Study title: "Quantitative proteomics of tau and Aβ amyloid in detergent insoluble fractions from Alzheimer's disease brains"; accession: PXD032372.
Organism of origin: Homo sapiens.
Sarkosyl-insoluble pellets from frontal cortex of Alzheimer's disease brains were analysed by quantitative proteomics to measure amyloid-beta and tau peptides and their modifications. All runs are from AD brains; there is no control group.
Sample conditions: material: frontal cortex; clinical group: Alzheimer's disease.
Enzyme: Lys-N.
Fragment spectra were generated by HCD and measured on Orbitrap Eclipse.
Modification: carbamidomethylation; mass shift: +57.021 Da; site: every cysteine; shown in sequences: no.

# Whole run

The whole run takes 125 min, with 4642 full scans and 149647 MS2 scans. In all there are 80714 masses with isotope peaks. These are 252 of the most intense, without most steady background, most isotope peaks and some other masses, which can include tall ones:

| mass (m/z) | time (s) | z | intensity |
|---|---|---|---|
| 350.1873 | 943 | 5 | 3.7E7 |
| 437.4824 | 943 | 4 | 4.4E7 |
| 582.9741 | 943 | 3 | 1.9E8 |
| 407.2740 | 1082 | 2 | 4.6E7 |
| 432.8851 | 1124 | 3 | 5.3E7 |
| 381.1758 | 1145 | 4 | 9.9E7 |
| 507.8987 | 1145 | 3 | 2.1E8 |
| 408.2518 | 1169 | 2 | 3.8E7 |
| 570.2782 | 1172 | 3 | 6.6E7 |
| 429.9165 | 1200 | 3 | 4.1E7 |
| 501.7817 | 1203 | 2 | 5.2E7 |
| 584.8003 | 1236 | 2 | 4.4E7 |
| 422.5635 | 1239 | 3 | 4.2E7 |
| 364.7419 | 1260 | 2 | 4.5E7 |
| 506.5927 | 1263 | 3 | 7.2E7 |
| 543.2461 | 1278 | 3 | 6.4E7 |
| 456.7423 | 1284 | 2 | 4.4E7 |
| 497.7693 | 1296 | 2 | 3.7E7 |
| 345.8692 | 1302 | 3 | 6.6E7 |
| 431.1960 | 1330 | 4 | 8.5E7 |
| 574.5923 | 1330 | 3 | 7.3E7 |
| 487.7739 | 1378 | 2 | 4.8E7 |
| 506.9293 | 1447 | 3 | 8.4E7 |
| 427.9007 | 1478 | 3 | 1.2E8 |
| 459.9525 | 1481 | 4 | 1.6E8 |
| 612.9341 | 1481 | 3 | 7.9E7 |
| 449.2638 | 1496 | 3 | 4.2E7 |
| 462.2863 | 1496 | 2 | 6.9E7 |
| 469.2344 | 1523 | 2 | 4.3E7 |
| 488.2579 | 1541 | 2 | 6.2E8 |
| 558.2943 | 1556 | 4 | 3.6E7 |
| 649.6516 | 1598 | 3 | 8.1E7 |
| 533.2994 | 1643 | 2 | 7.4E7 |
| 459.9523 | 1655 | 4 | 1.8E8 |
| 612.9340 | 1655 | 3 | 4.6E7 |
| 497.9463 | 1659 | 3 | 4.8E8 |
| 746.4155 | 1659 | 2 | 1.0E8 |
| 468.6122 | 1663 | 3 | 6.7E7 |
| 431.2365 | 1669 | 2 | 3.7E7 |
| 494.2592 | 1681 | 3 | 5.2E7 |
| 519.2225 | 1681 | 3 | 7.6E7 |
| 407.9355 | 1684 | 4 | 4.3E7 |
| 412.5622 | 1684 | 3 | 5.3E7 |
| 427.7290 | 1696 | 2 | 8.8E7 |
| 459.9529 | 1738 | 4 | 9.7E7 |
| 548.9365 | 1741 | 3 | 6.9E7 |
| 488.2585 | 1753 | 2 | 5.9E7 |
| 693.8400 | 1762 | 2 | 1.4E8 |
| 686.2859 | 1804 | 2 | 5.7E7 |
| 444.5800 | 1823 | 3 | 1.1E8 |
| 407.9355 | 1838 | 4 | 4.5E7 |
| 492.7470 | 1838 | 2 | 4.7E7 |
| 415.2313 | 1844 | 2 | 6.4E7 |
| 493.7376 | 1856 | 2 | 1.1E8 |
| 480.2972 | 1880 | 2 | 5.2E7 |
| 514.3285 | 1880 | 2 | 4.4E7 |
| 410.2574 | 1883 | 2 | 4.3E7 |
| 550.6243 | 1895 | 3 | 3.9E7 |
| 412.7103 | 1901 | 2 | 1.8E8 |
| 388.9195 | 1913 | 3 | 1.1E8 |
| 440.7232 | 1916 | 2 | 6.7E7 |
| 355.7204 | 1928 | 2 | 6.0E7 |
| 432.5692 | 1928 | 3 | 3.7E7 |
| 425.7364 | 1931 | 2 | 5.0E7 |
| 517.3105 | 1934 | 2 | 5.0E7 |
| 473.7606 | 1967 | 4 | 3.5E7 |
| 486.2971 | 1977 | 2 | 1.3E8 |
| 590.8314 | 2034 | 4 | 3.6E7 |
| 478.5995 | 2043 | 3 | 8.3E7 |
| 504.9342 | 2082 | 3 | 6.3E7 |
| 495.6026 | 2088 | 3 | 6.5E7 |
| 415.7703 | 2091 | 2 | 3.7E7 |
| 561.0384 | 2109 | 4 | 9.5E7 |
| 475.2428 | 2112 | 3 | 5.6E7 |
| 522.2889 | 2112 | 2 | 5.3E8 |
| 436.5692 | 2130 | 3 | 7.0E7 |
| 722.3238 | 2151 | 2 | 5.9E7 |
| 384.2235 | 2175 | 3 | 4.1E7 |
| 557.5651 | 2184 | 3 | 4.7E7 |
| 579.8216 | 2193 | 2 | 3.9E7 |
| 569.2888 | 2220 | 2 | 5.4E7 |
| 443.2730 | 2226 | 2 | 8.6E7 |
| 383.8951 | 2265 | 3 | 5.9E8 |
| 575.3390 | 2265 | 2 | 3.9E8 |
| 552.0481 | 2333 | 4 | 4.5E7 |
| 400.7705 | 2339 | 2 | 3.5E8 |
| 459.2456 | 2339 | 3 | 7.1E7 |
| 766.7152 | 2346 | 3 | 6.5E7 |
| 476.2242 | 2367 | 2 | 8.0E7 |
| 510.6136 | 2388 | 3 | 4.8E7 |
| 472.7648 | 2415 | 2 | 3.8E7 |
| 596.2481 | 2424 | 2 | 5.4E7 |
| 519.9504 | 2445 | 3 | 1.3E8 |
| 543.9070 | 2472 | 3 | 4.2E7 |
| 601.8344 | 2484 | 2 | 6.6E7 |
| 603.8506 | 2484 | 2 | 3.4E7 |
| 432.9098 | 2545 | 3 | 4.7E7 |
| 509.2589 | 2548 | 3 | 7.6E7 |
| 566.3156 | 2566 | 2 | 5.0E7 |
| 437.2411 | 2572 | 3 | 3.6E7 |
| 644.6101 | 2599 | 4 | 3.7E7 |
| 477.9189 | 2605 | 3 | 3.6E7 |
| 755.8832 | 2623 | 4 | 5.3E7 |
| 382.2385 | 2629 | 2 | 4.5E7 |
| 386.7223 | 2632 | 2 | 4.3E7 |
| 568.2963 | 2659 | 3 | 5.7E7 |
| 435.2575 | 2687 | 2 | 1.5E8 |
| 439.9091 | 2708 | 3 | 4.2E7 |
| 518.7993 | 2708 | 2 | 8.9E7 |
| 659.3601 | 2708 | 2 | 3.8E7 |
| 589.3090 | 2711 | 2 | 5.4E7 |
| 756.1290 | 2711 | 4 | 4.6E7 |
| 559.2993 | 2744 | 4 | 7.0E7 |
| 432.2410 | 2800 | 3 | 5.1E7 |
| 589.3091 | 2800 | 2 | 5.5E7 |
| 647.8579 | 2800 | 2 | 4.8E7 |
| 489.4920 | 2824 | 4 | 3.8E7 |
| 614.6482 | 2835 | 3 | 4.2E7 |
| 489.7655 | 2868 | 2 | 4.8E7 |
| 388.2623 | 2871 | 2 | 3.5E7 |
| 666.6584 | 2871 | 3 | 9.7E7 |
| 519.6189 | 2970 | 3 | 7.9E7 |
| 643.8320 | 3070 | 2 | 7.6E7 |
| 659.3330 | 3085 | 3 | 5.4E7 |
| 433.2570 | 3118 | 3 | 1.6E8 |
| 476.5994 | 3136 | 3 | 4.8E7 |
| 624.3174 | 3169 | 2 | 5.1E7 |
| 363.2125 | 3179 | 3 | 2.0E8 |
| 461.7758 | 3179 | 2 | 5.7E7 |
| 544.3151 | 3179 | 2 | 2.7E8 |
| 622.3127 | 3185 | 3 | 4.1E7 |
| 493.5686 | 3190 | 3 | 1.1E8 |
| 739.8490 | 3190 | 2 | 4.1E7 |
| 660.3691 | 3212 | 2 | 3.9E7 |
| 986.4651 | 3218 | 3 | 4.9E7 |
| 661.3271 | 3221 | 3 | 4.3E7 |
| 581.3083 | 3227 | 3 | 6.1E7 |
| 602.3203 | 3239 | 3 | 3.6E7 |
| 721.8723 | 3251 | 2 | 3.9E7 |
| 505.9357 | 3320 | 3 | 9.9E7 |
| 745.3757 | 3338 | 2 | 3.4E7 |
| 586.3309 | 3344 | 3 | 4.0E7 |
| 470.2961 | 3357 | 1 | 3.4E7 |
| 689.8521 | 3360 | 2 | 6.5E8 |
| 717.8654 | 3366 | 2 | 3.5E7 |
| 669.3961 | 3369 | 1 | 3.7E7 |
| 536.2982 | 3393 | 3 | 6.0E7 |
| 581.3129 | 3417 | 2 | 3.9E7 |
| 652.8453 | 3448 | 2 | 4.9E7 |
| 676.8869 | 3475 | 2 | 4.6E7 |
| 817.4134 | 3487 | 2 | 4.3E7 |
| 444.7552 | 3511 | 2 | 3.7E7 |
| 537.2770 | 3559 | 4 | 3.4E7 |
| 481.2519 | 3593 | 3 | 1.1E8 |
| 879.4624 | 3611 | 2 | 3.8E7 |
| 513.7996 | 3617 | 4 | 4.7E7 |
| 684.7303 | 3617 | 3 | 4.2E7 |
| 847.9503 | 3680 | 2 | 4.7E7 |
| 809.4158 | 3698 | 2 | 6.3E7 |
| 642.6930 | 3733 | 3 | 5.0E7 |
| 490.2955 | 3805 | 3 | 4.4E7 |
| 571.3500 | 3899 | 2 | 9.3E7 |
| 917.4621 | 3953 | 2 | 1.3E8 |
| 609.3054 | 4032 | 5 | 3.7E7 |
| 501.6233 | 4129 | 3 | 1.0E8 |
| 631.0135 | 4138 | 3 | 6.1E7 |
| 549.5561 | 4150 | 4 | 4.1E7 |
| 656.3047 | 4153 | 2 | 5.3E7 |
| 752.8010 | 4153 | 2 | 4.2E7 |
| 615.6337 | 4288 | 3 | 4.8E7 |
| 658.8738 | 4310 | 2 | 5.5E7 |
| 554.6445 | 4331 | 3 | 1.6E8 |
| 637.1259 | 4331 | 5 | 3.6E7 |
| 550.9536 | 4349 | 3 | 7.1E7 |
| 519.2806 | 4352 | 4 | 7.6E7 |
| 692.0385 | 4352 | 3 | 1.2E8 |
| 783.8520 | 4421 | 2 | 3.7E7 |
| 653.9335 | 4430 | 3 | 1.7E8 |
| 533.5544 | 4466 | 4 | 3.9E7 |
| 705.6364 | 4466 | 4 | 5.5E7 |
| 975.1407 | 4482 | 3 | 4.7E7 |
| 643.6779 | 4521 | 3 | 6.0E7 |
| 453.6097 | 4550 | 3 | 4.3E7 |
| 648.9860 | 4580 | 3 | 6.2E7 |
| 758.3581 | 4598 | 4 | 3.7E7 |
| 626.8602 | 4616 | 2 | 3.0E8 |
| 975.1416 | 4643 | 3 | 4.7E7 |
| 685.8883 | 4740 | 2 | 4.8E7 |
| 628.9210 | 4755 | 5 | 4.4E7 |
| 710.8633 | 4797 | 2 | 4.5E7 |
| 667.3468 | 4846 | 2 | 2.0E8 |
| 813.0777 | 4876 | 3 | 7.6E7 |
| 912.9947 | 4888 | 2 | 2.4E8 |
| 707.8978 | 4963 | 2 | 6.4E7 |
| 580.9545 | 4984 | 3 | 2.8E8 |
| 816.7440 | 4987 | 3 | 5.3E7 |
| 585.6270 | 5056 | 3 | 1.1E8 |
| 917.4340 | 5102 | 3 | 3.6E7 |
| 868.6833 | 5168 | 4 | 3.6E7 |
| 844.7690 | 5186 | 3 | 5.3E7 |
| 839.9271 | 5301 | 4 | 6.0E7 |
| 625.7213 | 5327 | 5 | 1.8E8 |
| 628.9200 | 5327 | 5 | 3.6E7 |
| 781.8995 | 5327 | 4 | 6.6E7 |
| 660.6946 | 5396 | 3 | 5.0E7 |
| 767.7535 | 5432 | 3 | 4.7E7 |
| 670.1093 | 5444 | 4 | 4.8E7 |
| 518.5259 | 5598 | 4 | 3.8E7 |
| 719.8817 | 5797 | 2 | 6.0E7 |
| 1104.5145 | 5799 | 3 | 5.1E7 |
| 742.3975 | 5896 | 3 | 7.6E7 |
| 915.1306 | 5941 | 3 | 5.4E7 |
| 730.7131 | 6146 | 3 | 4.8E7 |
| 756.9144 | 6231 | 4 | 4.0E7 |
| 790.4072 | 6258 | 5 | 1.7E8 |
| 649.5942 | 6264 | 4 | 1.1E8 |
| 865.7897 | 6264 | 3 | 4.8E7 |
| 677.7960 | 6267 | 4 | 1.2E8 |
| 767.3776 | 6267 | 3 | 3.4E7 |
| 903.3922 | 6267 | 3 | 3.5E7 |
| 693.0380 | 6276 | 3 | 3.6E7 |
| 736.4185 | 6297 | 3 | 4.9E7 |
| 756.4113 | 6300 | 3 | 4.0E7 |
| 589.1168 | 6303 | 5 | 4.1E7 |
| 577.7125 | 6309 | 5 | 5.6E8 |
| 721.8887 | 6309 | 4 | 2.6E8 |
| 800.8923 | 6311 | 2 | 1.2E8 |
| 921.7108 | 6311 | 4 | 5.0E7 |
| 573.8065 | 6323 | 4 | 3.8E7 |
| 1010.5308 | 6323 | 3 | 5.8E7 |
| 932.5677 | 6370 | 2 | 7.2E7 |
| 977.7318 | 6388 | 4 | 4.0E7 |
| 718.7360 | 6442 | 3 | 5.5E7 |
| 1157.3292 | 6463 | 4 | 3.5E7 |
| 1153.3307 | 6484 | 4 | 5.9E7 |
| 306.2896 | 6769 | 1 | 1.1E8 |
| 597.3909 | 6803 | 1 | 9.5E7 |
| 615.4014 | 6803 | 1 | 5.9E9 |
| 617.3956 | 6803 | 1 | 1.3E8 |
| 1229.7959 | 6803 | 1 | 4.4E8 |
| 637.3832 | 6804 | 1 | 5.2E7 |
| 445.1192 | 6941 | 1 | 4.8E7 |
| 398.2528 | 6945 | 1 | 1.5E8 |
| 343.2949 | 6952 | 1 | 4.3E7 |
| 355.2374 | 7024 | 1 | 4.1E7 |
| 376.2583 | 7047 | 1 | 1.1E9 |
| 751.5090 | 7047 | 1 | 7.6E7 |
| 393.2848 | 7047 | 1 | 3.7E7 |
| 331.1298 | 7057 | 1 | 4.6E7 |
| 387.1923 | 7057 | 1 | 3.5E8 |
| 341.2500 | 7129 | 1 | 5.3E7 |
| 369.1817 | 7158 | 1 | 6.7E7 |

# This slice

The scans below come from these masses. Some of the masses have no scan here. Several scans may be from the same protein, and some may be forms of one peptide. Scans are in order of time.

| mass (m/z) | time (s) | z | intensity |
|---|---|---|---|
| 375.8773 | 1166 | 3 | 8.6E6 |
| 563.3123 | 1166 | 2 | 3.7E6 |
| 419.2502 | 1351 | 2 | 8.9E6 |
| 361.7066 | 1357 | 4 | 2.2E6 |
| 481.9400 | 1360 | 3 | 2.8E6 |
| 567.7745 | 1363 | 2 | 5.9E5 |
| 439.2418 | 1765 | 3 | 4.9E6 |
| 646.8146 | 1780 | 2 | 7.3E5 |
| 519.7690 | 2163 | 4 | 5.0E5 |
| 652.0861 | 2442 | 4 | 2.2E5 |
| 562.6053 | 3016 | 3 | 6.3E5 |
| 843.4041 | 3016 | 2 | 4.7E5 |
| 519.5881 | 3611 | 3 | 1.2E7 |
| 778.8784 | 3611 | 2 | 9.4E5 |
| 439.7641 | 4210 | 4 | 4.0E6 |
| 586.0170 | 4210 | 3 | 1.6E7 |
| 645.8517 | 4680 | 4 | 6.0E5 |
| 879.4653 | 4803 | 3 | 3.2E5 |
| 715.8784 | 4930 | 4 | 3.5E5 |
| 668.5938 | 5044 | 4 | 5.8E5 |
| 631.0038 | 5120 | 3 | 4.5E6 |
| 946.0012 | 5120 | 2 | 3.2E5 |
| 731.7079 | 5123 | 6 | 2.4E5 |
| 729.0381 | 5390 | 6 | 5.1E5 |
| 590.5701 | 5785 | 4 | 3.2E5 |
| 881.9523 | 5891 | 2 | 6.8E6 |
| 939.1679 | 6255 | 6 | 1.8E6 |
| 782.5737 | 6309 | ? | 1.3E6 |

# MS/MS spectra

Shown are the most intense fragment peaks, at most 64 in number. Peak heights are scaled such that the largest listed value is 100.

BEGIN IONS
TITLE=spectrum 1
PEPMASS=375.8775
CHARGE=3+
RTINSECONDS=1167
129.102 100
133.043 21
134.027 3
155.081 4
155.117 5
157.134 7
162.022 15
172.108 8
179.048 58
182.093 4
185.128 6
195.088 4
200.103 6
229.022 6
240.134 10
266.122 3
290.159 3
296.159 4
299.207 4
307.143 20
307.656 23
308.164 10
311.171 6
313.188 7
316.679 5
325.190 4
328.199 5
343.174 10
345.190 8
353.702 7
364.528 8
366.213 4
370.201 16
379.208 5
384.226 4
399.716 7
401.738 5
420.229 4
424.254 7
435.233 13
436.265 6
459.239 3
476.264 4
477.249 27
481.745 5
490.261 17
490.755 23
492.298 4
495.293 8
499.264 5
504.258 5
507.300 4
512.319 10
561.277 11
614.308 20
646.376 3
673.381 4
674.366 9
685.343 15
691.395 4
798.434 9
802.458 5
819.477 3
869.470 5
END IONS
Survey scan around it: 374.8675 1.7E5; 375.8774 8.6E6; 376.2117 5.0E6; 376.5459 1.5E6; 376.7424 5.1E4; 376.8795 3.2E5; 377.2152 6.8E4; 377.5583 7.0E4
Rank 1: KQALAHGLKC, 99%
Protein: Aconitate hydratase, mitochondrial (ACO2, Q99798)
Fragment assignments:
133.043  Imm-C(cam)
157.134  int AL-CO
172.108  int QA-CO
179.048  y1
185.128  int AL
195.088  int HG
200.103  int QA
240.134  b2-NH3
266.122  int AHG
299.207  int GLK
307.143  y2
307.656  y5 2+
311.171  b3-NH3
313.188  int QAL
316.679  b6-NH3 2+
325.190  b6 2+
328.199  b3
343.174  y6 2+
345.190  b7-NH3 2+
353.702  b7 2+
370.201  precursor-NH3 3+
379.208  int LAHG
384.226  int QALA
399.716  y7 2+
401.738  b8-NH3 2+
420.229  y3
424.254  b4-NH3
435.233  y8 2+
436.265  int HGLK
459.239  y4-H2O
477.249  y4
490.755  y9-NH3 2+
495.293  b5-NH3
499.264  y9 2+
512.319  b5
614.308  y5
685.343  y6
798.434  y7
802.458  b8-NH3
819.477  b8
869.470  y8

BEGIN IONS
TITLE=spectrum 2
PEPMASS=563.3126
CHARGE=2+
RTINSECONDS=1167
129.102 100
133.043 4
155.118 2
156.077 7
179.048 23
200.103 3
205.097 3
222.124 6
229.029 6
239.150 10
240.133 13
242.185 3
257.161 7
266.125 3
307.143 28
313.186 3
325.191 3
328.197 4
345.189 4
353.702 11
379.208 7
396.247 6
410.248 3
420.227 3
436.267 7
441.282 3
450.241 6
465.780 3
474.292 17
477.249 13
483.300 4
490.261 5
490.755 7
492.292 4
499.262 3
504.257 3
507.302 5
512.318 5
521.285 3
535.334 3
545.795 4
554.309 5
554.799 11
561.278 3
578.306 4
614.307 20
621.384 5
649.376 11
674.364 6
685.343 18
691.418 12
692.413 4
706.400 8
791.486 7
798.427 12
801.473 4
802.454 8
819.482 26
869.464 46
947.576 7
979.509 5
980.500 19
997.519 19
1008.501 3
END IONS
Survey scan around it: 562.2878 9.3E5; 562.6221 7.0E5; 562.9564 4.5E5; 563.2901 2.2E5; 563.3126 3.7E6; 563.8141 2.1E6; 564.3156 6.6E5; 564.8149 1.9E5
Same neutral mass as scan 1, in a different charge state and at about the same time. Shared peaks include that scan's y2, y3, y4, y5, y6, y7, y8 and y9 2+.
Rank 1: KQALAHGLKC, 99%
Protein: Aconitate hydratase, mitochondrial (ACO2, Q99798)
Fragment assignments:
133.043  Imm-C(cam)
179.048  y1
200.103  int QA
239.150  b2-H2O
240.133  b2-NH3
242.185  int LK
257.161  b2
266.125  int AHG
307.143  y2
313.186  int QAL
325.191  b6 2+
328.197  b3
345.189  b7-NH3 2+
353.702  b7 2+
379.208  int LAHG
410.248  b8 2+
420.227  y3
436.267  int HGLK
441.282  b4
465.780  b9-NH3 2+
474.292  b9 2+
477.249  y4
490.755  y9-NH3 2+
499.262  y9 2+
512.318  b5
554.309  precursor-H2O 2+
554.799  precursor-NH3 2+
614.307  y5
621.384  a6
649.376  b6
685.343  y6
706.400  b7
791.486  a8
798.427  y7
801.473  b8-H2O
802.454  b8-NH3
819.482  b8
869.464  y8
947.576  b9
980.500  y9-NH3
997.519  y9

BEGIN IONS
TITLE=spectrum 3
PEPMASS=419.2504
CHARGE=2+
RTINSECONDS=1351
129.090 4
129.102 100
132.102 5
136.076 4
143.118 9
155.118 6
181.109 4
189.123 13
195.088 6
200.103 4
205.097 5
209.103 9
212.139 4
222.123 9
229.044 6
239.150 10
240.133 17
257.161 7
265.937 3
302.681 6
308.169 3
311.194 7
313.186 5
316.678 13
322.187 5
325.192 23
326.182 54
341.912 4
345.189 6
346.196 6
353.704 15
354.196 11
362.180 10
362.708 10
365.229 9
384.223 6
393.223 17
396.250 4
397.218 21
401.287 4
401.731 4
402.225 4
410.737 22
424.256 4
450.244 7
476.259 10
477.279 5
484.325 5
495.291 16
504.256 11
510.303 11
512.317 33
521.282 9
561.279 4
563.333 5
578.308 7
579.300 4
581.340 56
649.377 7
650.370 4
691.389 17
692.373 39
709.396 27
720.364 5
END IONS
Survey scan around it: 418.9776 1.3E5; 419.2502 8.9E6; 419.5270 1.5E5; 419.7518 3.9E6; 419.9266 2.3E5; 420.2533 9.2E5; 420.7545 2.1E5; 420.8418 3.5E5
Relative to scan 2, this peptide measures about 288.12 Da lighter. The peaks in common include scan 2's b2, b5, b6, b6 2+ and b7 2+. Shifted by that mass: that scan's y3 to 132.102 (y1 here), y4 to 189.123 (y2 here), y5 to 326.182 (y3 here), y6 to 397.218 (y4 here), y7 to 510.303 (y5 here).
Rank 1: KQALAHGL, 99%
Protein: Aconitate hydratase, mitochondrial (ACO2, Q99798)
Fragment assignments:
132.102  y1
181.109  int AH-CO
189.123  y2
195.088  int HG
200.103  int QA
209.103  int AH
212.139  b4-H2O 2+
239.150  b2-H2O
240.133  b2-NH3
257.161  b2
308.169  y3-H2O
313.186  int QAL
316.678  b6-NH3 2+
322.187  int LAH
325.192  b6 2+
326.182  y3
345.189  b7-NH3 2+
353.704  b7 2+
384.223  int QALA
393.223  int ALAH
397.218  y4
410.737  precursor-NH3 2+
424.256  b4-NH3
484.325  a5
495.291  b5-NH3
510.303  y5
512.317  b5
581.340  y6
649.377  b6
692.373  y7-NH3
709.396  y7

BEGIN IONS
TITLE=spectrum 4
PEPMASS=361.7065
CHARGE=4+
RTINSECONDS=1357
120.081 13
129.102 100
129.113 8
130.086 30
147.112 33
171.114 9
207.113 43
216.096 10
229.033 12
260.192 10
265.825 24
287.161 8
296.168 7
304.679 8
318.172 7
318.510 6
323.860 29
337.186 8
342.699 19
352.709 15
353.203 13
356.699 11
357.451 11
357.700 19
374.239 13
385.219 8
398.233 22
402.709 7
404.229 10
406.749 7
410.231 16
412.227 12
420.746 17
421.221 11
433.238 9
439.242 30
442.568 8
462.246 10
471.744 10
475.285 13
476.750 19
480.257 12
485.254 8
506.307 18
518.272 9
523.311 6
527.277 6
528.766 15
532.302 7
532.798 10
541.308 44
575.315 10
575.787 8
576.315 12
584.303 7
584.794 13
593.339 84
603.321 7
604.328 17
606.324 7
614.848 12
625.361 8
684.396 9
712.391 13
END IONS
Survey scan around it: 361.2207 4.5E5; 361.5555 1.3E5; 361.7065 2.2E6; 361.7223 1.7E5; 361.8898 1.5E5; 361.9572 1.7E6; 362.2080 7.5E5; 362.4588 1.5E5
Rank 1: KSFARIHETNLK, 99%
Protein: Aconitate hydratase, mitochondrial (ACO2, Q99798)
Fragment assignments:
120.081  Imm-F
129.102  y1-H2O
129.113  Imm-R
130.086  y1-NH3
147.112  y1
287.161  b5-NH3 2+
357.451  precursor-NH3 4+
357.700  precursor-NH3 4+ iso1
374.239  y3
410.231  y10 3+
412.227  b7-NH3 2+
420.746  b7 2+
433.238  b11 3+
439.242  y11 3+
462.246  int SFAR
475.285  y4
476.750  b8-NH3 2+
527.277  b9-NH3 2+
532.302  y9-H2O 2+
532.798  y9-NH3 2+
541.308  y9 2+
584.303  b10-NH3 2+
604.328  y5
606.324  y10-NH3 2+
614.848  y10 2+

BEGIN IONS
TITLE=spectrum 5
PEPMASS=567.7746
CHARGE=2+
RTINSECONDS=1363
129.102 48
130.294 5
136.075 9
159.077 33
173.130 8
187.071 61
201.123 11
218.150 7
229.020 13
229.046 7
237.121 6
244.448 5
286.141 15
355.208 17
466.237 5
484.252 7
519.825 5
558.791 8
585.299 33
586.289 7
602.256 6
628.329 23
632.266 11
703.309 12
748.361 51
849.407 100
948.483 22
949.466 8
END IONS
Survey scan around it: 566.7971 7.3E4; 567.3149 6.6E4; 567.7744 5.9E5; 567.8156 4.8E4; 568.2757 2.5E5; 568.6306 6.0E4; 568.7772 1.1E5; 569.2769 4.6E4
Rank 1: unidentified

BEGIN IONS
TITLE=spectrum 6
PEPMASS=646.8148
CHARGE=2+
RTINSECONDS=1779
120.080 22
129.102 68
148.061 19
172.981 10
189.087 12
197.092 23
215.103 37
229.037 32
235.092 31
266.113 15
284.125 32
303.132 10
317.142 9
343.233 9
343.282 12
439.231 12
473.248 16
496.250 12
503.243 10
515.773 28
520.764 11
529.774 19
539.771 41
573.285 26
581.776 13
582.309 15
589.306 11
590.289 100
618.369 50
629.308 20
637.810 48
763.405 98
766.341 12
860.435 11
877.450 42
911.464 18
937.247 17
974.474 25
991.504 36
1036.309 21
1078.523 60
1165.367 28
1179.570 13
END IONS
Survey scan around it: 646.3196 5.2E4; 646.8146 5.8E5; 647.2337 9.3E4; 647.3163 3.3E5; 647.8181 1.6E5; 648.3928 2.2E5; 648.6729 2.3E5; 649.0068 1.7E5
Rank 1: (+42.01)-ATSNNPRKFSE, 99%
Protein: CREB-regulated transcription coactivator 1 (CRTC1, Q6UUV9)
Fragment assignments:
120.080  Imm-F
148.061  y1
189.087  int TS
197.092  b2-H2O
215.103  b2
235.092  y2
284.125  b3-H2O
303.132  int TSN
439.231  y7 2+
496.250  y8 2+
520.764  b9-H2O 2+
529.774  b9 2+
539.771  y9 2+
573.285  b10 2+
581.776  y10-NH3 2+
590.289  y10 2+
637.810  precursor-H2O 2+
763.405  y6
766.341  b7-NH3
860.435  y7-NH3
877.450  y7
911.464  b8
974.474  y8-NH3
991.504  y8
1078.523  y9
1179.570  y10

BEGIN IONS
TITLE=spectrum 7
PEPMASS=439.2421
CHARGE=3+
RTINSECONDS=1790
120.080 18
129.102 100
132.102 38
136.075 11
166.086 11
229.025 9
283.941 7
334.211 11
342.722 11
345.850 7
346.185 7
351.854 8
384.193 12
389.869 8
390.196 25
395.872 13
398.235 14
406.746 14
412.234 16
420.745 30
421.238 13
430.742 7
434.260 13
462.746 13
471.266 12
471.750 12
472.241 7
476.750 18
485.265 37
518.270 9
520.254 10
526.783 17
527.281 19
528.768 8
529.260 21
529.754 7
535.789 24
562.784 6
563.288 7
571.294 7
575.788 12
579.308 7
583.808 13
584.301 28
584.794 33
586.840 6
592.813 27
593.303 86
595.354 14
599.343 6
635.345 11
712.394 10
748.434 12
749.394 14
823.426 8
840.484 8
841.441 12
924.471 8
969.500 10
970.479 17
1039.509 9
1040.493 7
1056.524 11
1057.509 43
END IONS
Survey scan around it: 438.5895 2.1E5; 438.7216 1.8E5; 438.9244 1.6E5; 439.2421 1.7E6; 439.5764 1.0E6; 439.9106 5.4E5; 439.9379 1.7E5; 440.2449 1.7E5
Rank 1: KSFARIHETNL, 90%
Protein: Aconitate hydratase, mitochondrial (ACO2, Q99798)
Fragment assignments:
120.080  Imm-F
132.102  y1
412.234  b7-NH3 2+
420.745  b7 2+
476.750  b8-NH3 2+
485.265  b8 2+
526.783  b9-H2O 2+
527.281  b9-NH3 2+
535.789  b9 2+
583.808  b10-H2O 2+
584.301  b10-NH3 2+
592.813  b10 2+
840.484  b7

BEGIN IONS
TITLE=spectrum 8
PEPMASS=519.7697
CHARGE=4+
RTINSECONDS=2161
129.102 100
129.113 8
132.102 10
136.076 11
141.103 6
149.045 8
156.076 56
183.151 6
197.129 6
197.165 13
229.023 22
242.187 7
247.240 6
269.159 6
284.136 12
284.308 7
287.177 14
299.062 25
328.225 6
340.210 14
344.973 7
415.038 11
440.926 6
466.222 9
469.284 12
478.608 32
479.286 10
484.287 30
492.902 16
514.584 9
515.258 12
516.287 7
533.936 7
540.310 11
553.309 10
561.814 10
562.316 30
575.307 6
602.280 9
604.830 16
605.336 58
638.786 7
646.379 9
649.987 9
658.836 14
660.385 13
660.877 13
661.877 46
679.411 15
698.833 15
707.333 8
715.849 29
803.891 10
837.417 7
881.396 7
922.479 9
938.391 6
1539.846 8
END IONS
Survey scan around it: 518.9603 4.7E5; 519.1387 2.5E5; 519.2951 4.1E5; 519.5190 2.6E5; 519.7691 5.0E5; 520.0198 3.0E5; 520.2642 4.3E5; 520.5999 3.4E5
Rank 1: KDSKGPASGSTHGGEPLLSLH selected as M+1, 90%
Protein: Spectrin beta chain, non-erythrocytic 4 (SPTBN4, Q9H254)
Fragment assignments:
156.076  y1
269.159  y2
340.210  y6 2+
466.222  b15 3+
469.284  y4
515.258  precursor-NH3 4+
516.287  b5
679.411  y6
698.833  b15 2+
803.891  b17 2+

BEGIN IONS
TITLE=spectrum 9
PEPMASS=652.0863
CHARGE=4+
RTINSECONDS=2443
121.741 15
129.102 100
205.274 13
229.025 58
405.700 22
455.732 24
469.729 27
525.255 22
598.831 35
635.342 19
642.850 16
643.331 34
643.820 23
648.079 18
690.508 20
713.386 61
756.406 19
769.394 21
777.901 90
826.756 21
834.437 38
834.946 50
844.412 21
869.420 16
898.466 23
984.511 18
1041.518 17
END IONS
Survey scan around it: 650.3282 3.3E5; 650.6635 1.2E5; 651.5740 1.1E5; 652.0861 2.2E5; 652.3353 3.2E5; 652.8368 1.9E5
Rank 1: KVCHLGDQLEGVNTPRQRAVEAQ, 90%
Protein: Exocyst complex component 5 (EXOC5, O00471)
Fragment assignments:
405.700  b7 2+
469.729  b8 2+
525.255  b4
635.342  y11 2+
713.386  y13 2+
769.394  y14-NH3 2+
777.901  y14 2+
834.437  y15 2+
834.946  y15 2+ iso1
898.466  y16 2+
984.511  y18 2+

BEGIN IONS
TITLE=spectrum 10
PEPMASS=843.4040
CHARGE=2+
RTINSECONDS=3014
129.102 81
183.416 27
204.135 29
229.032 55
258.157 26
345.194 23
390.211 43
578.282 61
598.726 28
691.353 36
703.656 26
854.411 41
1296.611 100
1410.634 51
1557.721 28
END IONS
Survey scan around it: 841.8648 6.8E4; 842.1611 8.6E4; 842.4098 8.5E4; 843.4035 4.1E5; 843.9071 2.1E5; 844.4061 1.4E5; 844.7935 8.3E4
Rank 1: KFNPETDYLTGTDGK, 99%
Protein: Aconitate hydratase, mitochondrial (ACO2, Q99798)
Fragment assignments:
129.102  y1-H2O
204.135  y2
258.157  b2-H2O
390.211  b3
578.282  y6
691.353  y7
854.411  y8
1296.611  y12
1410.634  y13
1557.721  y14

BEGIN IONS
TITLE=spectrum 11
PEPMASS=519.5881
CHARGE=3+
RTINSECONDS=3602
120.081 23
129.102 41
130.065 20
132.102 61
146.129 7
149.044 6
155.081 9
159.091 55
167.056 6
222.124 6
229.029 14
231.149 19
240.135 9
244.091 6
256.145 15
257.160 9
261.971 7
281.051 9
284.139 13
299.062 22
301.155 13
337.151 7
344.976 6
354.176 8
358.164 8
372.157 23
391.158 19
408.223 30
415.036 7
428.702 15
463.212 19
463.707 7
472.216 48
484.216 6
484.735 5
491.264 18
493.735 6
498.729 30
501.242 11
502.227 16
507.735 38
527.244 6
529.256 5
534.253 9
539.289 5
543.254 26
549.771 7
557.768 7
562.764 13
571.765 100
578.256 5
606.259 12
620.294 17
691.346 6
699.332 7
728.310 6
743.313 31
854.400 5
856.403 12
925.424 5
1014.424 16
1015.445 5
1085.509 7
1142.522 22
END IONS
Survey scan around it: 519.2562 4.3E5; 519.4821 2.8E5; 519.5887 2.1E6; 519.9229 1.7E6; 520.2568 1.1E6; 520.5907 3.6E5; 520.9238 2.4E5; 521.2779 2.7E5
Rank 1: KCTTDHISAAGPWL, 99%
Protein: Aconitate hydratase, mitochondrial (ACO2, Q99798)
Fragment assignments:
132.102  y1
155.081  int GP
159.091  Imm-W
256.145  int PW-CO
284.139  int PW
372.157  b6 2+
428.702  b7 2+
463.212  b8-H2O 2+
463.707  b8-NH3 2+
472.216  b8 2+
498.729  b9-H2O 2+
507.735  b9 2+
534.253  b10-H2O 2+
543.254  b10 2+
562.764  b11-H2O 2+
571.765  b11 2+
578.256  a5
606.259  b5
620.294  b12 2+
743.313  b6
856.403  b7
925.424  b8-H2O
1085.509  b10
1142.522  b11

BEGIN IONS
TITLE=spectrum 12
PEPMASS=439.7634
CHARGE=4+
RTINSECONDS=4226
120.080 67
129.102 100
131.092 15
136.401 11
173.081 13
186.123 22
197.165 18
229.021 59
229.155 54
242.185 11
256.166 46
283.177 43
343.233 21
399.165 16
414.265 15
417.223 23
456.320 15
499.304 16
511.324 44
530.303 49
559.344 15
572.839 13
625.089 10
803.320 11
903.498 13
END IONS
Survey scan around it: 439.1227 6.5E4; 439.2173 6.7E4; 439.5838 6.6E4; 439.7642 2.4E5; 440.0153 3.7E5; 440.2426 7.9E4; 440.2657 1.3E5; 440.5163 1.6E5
Rank 1: KLTIQGLKDFTPGKPL, 99%
Protein: Aconitate hydratase, mitochondrial (ACO2, Q99798)
Fragment assignments:
120.080  Imm-F
186.123  int GK
229.155  y2
242.185  b2
256.166  y5 2+
283.177  int PGK
343.233  b3
414.265  y4
456.320  b4
499.304  b9 2+
511.324  y5
572.839  b10 2+

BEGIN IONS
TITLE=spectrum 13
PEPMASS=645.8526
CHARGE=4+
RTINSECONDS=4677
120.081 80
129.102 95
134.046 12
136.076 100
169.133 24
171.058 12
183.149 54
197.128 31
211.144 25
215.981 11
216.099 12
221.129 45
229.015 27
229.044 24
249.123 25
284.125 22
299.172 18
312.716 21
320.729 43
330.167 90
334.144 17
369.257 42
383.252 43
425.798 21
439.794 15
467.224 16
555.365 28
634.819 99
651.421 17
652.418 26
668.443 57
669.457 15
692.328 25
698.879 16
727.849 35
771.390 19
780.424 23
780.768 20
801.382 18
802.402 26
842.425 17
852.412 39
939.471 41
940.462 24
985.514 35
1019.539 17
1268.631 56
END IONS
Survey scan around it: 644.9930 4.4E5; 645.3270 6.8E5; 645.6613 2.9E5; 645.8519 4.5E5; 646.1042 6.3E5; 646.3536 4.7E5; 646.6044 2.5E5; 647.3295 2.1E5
Rank 1: KKQGLLPLTFADPADYNKIHPVD, 99%
Protein: Aconitate hydratase, mitochondrial (ACO2, Q99798)
Fragment assignments:
120.081  Imm-F
129.102  b2 2+
134.046  y1
136.076  Imm-Y
169.133  int PV-CO
183.149  int LP-CO
197.128  int PV
211.144  int LP
221.129  int TF-CO
249.123  int TF
284.125  int ADP
299.172  int QGL
330.167  y3
383.252  b7 2+
439.794  b8 2+
467.224  y4
555.365  b5
634.819  y11 2+
651.421  b6-NH3
668.443  b6
692.328  y12 2+
727.849  y13 2+
801.382  y14 2+
985.514  y8
1268.631  y11

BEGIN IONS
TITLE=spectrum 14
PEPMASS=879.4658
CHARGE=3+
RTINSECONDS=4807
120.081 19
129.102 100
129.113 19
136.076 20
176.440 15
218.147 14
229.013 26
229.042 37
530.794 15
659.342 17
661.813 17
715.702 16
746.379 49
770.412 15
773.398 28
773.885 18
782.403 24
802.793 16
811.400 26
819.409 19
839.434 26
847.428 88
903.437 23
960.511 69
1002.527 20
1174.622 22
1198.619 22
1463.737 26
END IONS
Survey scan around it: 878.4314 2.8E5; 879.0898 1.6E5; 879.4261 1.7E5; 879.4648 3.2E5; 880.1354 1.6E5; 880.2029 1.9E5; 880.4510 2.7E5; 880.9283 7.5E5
Rank 1: KIPQSHIQQICETILTSGENLAR, 90%
Protein: Glutathione S-transferase LANCL1 (LANCL1, O43813)
Fragment assignments:
129.113  Imm-R
530.794  b9 2+
659.342  y6
746.379  y7
773.398  b13-H2O 2+
773.885  b13-NH3 2+
782.403  b13 2+
847.428  y8
960.511  y9
1174.622  y11
1463.737  y13

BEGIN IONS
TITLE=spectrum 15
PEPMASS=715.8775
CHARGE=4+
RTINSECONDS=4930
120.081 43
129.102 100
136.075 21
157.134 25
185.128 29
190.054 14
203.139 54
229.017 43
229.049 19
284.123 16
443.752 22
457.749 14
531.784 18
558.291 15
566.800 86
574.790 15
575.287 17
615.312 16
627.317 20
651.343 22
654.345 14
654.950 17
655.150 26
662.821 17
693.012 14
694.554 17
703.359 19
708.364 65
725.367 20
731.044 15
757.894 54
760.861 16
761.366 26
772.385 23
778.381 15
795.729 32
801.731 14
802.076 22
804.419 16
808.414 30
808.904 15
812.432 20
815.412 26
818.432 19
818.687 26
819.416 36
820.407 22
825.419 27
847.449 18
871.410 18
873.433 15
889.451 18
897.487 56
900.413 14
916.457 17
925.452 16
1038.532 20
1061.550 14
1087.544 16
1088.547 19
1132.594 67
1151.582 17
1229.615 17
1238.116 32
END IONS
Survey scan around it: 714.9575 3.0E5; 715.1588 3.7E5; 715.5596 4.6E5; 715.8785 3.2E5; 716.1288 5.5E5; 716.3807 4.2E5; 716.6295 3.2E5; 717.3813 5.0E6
Rank 1: KKLGNNCVFAPADVTSEKDVQTALALA, 99%
Protein: 3-hydroxyacyl-CoA dehydrogenase type-2 (HSD17B10, Q99714)
Fragment assignments:
120.081  Imm-F
129.102  b2 2+
185.128  y2-H2O
203.139  y2
284.123  int PAD
457.749  b8 2+
558.291  b10-NH3 2+
566.800  b10 2+
708.364  b13 2+
725.367  b20 3+
757.894  b14 2+
772.385  y15-NH3 2+
801.731  b22 3+
808.414  b15 2+
815.412  b7
825.419  b23 3+
916.457  b17 2+
1061.550  b9
1087.544  b20 2+
1132.594  b10
1151.582  b21 2+

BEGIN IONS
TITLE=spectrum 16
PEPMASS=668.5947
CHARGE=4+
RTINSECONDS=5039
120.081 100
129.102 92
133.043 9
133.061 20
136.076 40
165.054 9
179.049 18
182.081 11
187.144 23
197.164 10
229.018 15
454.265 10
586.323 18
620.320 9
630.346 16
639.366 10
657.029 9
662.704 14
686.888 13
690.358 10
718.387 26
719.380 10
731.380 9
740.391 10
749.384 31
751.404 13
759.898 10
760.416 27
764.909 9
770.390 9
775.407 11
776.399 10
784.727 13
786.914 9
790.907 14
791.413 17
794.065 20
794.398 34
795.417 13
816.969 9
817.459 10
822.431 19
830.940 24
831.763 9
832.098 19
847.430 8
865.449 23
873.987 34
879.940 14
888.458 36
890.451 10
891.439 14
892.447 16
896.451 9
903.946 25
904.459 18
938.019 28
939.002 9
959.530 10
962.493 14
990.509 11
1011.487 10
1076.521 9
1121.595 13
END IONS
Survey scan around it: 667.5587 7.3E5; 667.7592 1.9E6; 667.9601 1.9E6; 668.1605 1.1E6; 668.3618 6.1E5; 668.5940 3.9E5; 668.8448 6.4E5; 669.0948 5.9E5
Rank 1: KSLAEGYFDAAGRLTPEFSQRLTN, 99%
Protein: Glutathione S-transferase LANCL1 (LANCL1, O43813)
Fragment assignments:
120.081  Imm-F
133.061  y1
136.076  Imm-Y
586.323  b6
718.387  y6
731.380  y12 2+
740.391  b14 2+
749.384  b7
751.404  y13-NH3 2+
759.898  y13 2+
786.914  y14-NH3 2+
790.907  b15 2+
791.413  b15 2+ iso1
795.417  y14 2+
822.431  y15-NH3 2+
830.940  y15 2+
847.430  y7-H2O
865.449  y7
879.940  y16-NH3 2+
888.458  y16 2+
896.451  b8
903.946  b17 2+
1011.487  b9
1076.521  b20-NH3 2+

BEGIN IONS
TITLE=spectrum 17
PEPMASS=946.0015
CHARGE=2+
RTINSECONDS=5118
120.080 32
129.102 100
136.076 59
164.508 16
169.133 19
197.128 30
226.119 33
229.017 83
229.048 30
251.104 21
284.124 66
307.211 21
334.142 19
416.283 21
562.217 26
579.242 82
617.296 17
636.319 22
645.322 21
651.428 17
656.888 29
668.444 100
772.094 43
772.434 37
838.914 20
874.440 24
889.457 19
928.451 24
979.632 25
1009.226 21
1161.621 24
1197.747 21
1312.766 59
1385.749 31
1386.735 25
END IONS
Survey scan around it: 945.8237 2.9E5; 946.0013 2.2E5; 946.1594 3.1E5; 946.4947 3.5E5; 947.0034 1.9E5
Rank 1: KKQGLLPLTFADPADYN, 90%
Protein: Aconitate hydratase, mitochondrial (ACO2, Q99798)
Fragment assignments:
120.080  Imm-F
136.076  Imm-Y
284.124  int ADP
334.142  int FAD
562.217  y5-NH3
579.242  y5
645.322  int PLTFAD
656.888  b12 2+
668.444  b6
979.632  b9
1197.747  b11
1312.766  b12

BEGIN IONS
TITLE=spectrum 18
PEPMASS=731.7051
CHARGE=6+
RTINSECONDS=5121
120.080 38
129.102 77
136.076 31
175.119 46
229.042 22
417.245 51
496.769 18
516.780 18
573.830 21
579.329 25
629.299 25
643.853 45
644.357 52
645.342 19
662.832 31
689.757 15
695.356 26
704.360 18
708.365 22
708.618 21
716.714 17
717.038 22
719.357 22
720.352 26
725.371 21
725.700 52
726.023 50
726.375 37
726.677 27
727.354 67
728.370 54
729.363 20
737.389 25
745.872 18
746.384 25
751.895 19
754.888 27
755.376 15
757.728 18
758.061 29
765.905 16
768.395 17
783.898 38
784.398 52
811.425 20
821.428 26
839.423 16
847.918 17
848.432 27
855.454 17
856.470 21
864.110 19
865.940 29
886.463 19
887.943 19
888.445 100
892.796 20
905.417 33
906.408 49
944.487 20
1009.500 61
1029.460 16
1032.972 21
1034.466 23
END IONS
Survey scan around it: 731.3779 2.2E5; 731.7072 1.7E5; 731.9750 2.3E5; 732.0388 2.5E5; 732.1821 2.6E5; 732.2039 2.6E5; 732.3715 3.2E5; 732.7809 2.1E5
Rank 1: KCIIKHPN(+0.98)GTQETILLNHTFNETQIEWFRAGSALNRM(+15.99), 55%; or KCIIKHPN(+0.98)GTQETILLNHTFNETQIEW(+15.99)FRAGSALNRM, 25%
Protein: Aconitate hydratase, mitochondrial (ACO2, Q99798), if the peptide is right
Fragment assignments, assuming the first:
120.080  Imm-F
496.769  b8 2+
662.832  y11 2+
695.356  b12-H2O 2+
704.360  b12 2+
727.354  y12 2+
729.363  y18 3+
745.872  b13-H2O 2+
751.895  y13-CH4SO 2+
754.888  b13 2+
783.898  y13 2+
784.398  y13 2+ iso1
811.425  b14 2+
839.423  y14-NH3 2+
847.918  y14 2+
864.110  b22 3+

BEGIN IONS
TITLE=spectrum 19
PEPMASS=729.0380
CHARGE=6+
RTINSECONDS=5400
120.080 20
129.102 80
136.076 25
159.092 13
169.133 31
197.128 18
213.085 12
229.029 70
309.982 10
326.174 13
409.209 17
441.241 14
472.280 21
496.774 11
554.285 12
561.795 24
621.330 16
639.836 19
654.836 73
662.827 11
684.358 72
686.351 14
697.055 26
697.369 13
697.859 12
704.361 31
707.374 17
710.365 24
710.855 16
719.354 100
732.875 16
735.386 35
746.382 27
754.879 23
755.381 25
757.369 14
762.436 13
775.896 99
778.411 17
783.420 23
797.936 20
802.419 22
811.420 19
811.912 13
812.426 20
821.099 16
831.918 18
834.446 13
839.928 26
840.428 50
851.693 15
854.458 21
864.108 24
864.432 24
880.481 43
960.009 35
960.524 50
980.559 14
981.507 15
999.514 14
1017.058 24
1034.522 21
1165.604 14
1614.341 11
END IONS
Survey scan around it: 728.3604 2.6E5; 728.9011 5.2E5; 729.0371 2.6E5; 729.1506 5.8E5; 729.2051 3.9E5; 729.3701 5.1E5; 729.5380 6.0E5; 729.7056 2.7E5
Rank 1: KCIIKHPN(+0.98)GTQETILLNHTFNETQIEWFRAGSALNRM, 80%
Protein: Aconitate hydratase, mitochondrial (ACO2, Q99798), if the peptide is right
Fragment assignments:
120.080  Imm-F
159.092  Imm-W
496.774  b8 2+
561.795  y10 2+
639.836  b11 2+
654.836  y11 2+
704.361  b12 2+
719.354  y12 2+
754.879  b13 2+
755.381  b13 2+ iso1
762.436  b6-H2O
775.896  y13 2+
802.419  b14-H2O 2+
811.420  b14 2+
821.099  b21 3+
839.928  y14 2+
840.428  y14 2+ iso1
864.108  b22 3+
1165.604  b20-NH3 2+

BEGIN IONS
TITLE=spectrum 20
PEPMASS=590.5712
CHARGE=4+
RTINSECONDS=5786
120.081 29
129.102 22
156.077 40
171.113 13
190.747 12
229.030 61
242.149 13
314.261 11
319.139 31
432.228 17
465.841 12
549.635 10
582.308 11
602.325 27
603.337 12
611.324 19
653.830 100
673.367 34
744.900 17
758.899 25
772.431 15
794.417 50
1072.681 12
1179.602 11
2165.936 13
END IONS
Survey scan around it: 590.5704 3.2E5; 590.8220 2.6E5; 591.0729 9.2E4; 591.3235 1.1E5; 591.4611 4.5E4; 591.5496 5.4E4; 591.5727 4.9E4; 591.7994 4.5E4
Rank 1: KRSITFLCGDAGPLAVAAVLYH, 90%
Protein: Glutathione S-transferase LANCL1 (LANCL1, O43813)
Fragment assignments:
120.081  Imm-F
156.077  y1
171.113  int AV
242.149  int AVA
319.139  y2
432.228  y3
602.325  y5
653.830  b12 2+
673.367  y6
758.899  b14 2+
772.431  y7
794.417  b15 2+

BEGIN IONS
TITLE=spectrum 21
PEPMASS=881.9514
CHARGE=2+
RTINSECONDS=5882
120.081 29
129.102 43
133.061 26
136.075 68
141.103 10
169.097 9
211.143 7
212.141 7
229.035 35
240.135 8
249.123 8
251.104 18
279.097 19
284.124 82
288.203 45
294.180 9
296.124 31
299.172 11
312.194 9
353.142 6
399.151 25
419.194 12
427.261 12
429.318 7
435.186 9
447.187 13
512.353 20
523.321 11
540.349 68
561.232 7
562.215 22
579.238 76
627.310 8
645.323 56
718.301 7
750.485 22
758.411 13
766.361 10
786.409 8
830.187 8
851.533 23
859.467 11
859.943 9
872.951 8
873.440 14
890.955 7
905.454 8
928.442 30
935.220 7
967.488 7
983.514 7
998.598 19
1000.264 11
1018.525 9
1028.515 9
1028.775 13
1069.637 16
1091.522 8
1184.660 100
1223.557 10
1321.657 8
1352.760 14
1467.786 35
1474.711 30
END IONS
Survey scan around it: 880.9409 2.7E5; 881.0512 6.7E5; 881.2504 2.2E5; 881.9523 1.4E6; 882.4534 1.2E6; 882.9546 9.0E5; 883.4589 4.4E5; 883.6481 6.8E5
Relative to scan 17, the neutral mass is about 128.10 Da lighter. Shared peaks include that scan's y5. Shifted by that mass: that scan's b6 to 540.349 (b5 here), b9 to 851.533 (b8 here), b11 to 1069.637 (b10 here), b12 to 1184.660 (b11 here).
Rank 1: KQGLLPLTFADPADYN, 99%
Protein: Aconitate hydratase, mitochondrial (ACO2, Q99798)
Fragment assignments:
120.081  Imm-F
133.061  y1
136.075  Imm-Y
141.103  int PA-CO
169.097  int PA
211.143  int LP
240.135  b2-NH3
249.123  int TF
279.097  y2-NH3
284.124  int ADP
296.124  y2
299.172  int QGL
399.151  int DPAD
427.261  b4
435.186  int TFAD
447.187  int PADY
512.353  a5
523.321  b5-NH3
540.349  b5
561.232  y5-H2O
562.215  y5-NH3
579.238  y5
645.323  int PLTFAD
750.485  b7
851.533  b8
872.951  precursor-H2O 2+
873.440  precursor-NH3 2+
998.598  b9
1069.637  b10
1184.660  b11
1223.557  y11
1352.760  b13
1467.786  b14

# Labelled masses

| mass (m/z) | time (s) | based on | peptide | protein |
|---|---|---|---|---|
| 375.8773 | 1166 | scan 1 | KQALAHGLKC | ACO2 |
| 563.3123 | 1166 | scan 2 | KQALAHGLKC | ACO2 |
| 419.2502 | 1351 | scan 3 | KQALAHGL | ACO2 |
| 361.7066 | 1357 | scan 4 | KSFARIHETNLK | ACO2 |
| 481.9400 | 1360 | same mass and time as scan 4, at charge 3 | KSFARIHETNLK | ACO2 |
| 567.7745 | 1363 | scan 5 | not assigned | - |
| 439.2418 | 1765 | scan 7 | KSFARIHETNL | ACO2 |
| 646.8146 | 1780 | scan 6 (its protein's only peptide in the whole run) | (+42.01)-ATSNNPRKFSE | CRTC1 (rests on one peptide) |
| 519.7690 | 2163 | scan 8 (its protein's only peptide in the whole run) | KDSKGPASGSTHGGEPLLSLH selected as M+1 | SPTBN4 (rests on one peptide) |
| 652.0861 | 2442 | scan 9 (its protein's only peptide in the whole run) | KVCHLGDQLEGVNTPRQRAVEAQ | EXOC5 (rests on one peptide) |
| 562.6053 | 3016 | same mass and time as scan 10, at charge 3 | KFNPETDYLTGTDGK | ACO2 |
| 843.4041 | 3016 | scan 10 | KFNPETDYLTGTDGK | ACO2 |
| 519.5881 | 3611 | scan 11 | KCTTDHISAAGPWL | ACO2 |
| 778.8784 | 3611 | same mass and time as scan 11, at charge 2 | KCTTDHISAAGPWL | ACO2 |
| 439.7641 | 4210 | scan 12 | KLTIQGLKDFTPGKPL | ACO2 |
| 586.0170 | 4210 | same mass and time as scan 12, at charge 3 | KLTIQGLKDFTPGKPL | ACO2 |
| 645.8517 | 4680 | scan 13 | KKQGLLPLTFADPADYNKIHPVD | ACO2 |
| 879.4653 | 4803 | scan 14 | KIPQSHIQQICETILTSGENLAR | LANCL1 |
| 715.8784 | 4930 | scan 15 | KKLGNNCVFAPADVTSEKDVQTALALA | HSD17B10 |
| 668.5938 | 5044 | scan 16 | KSLAEGYFDAAGRLTPEFSQRLTN | LANCL1 |
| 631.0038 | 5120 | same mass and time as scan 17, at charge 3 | KKQGLLPLTFADPADYN | ACO2 |
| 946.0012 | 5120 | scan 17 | KKQGLLPLTFADPADYN | ACO2 |
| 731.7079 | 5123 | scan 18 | KCIIKHPN(+0.98)GTQETILLNHTFNETQIEWFRAGSALNRM(+15.99) (uncertain) | ACO2, if the peptide is right |
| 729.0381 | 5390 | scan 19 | KCIIKHPN(+0.98)GTQETILLNHTFNETQIEWFRAGSALNRM (uncertain) | ACO2, if the peptide is right |
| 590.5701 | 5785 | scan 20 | KRSITFLCGDAGPLAVAAVLYH | LANCL1 |
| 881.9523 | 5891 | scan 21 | KQGLLPLTFADPADYN | ACO2 |
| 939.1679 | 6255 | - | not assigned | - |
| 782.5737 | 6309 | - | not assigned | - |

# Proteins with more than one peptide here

- Scans 1, 2, 3, 4, 7, 10, 11, 12, 13, 17 and 21: 10 peptides of Aconitate hydratase, mitochondrial (ACO2, Q99798). These scans cover residues 401-410, 506-520, 591-604 and 689-738 of its 780 residues. Scans 18 and 19 may belong here too.
- Scans 14, 16 and 20: 3 peptides of Glutathione S-transferase LANCL1 (LANCL1, O43813). These scans cover residues 15-38, 101-122 and 173-195 of its 399 residues.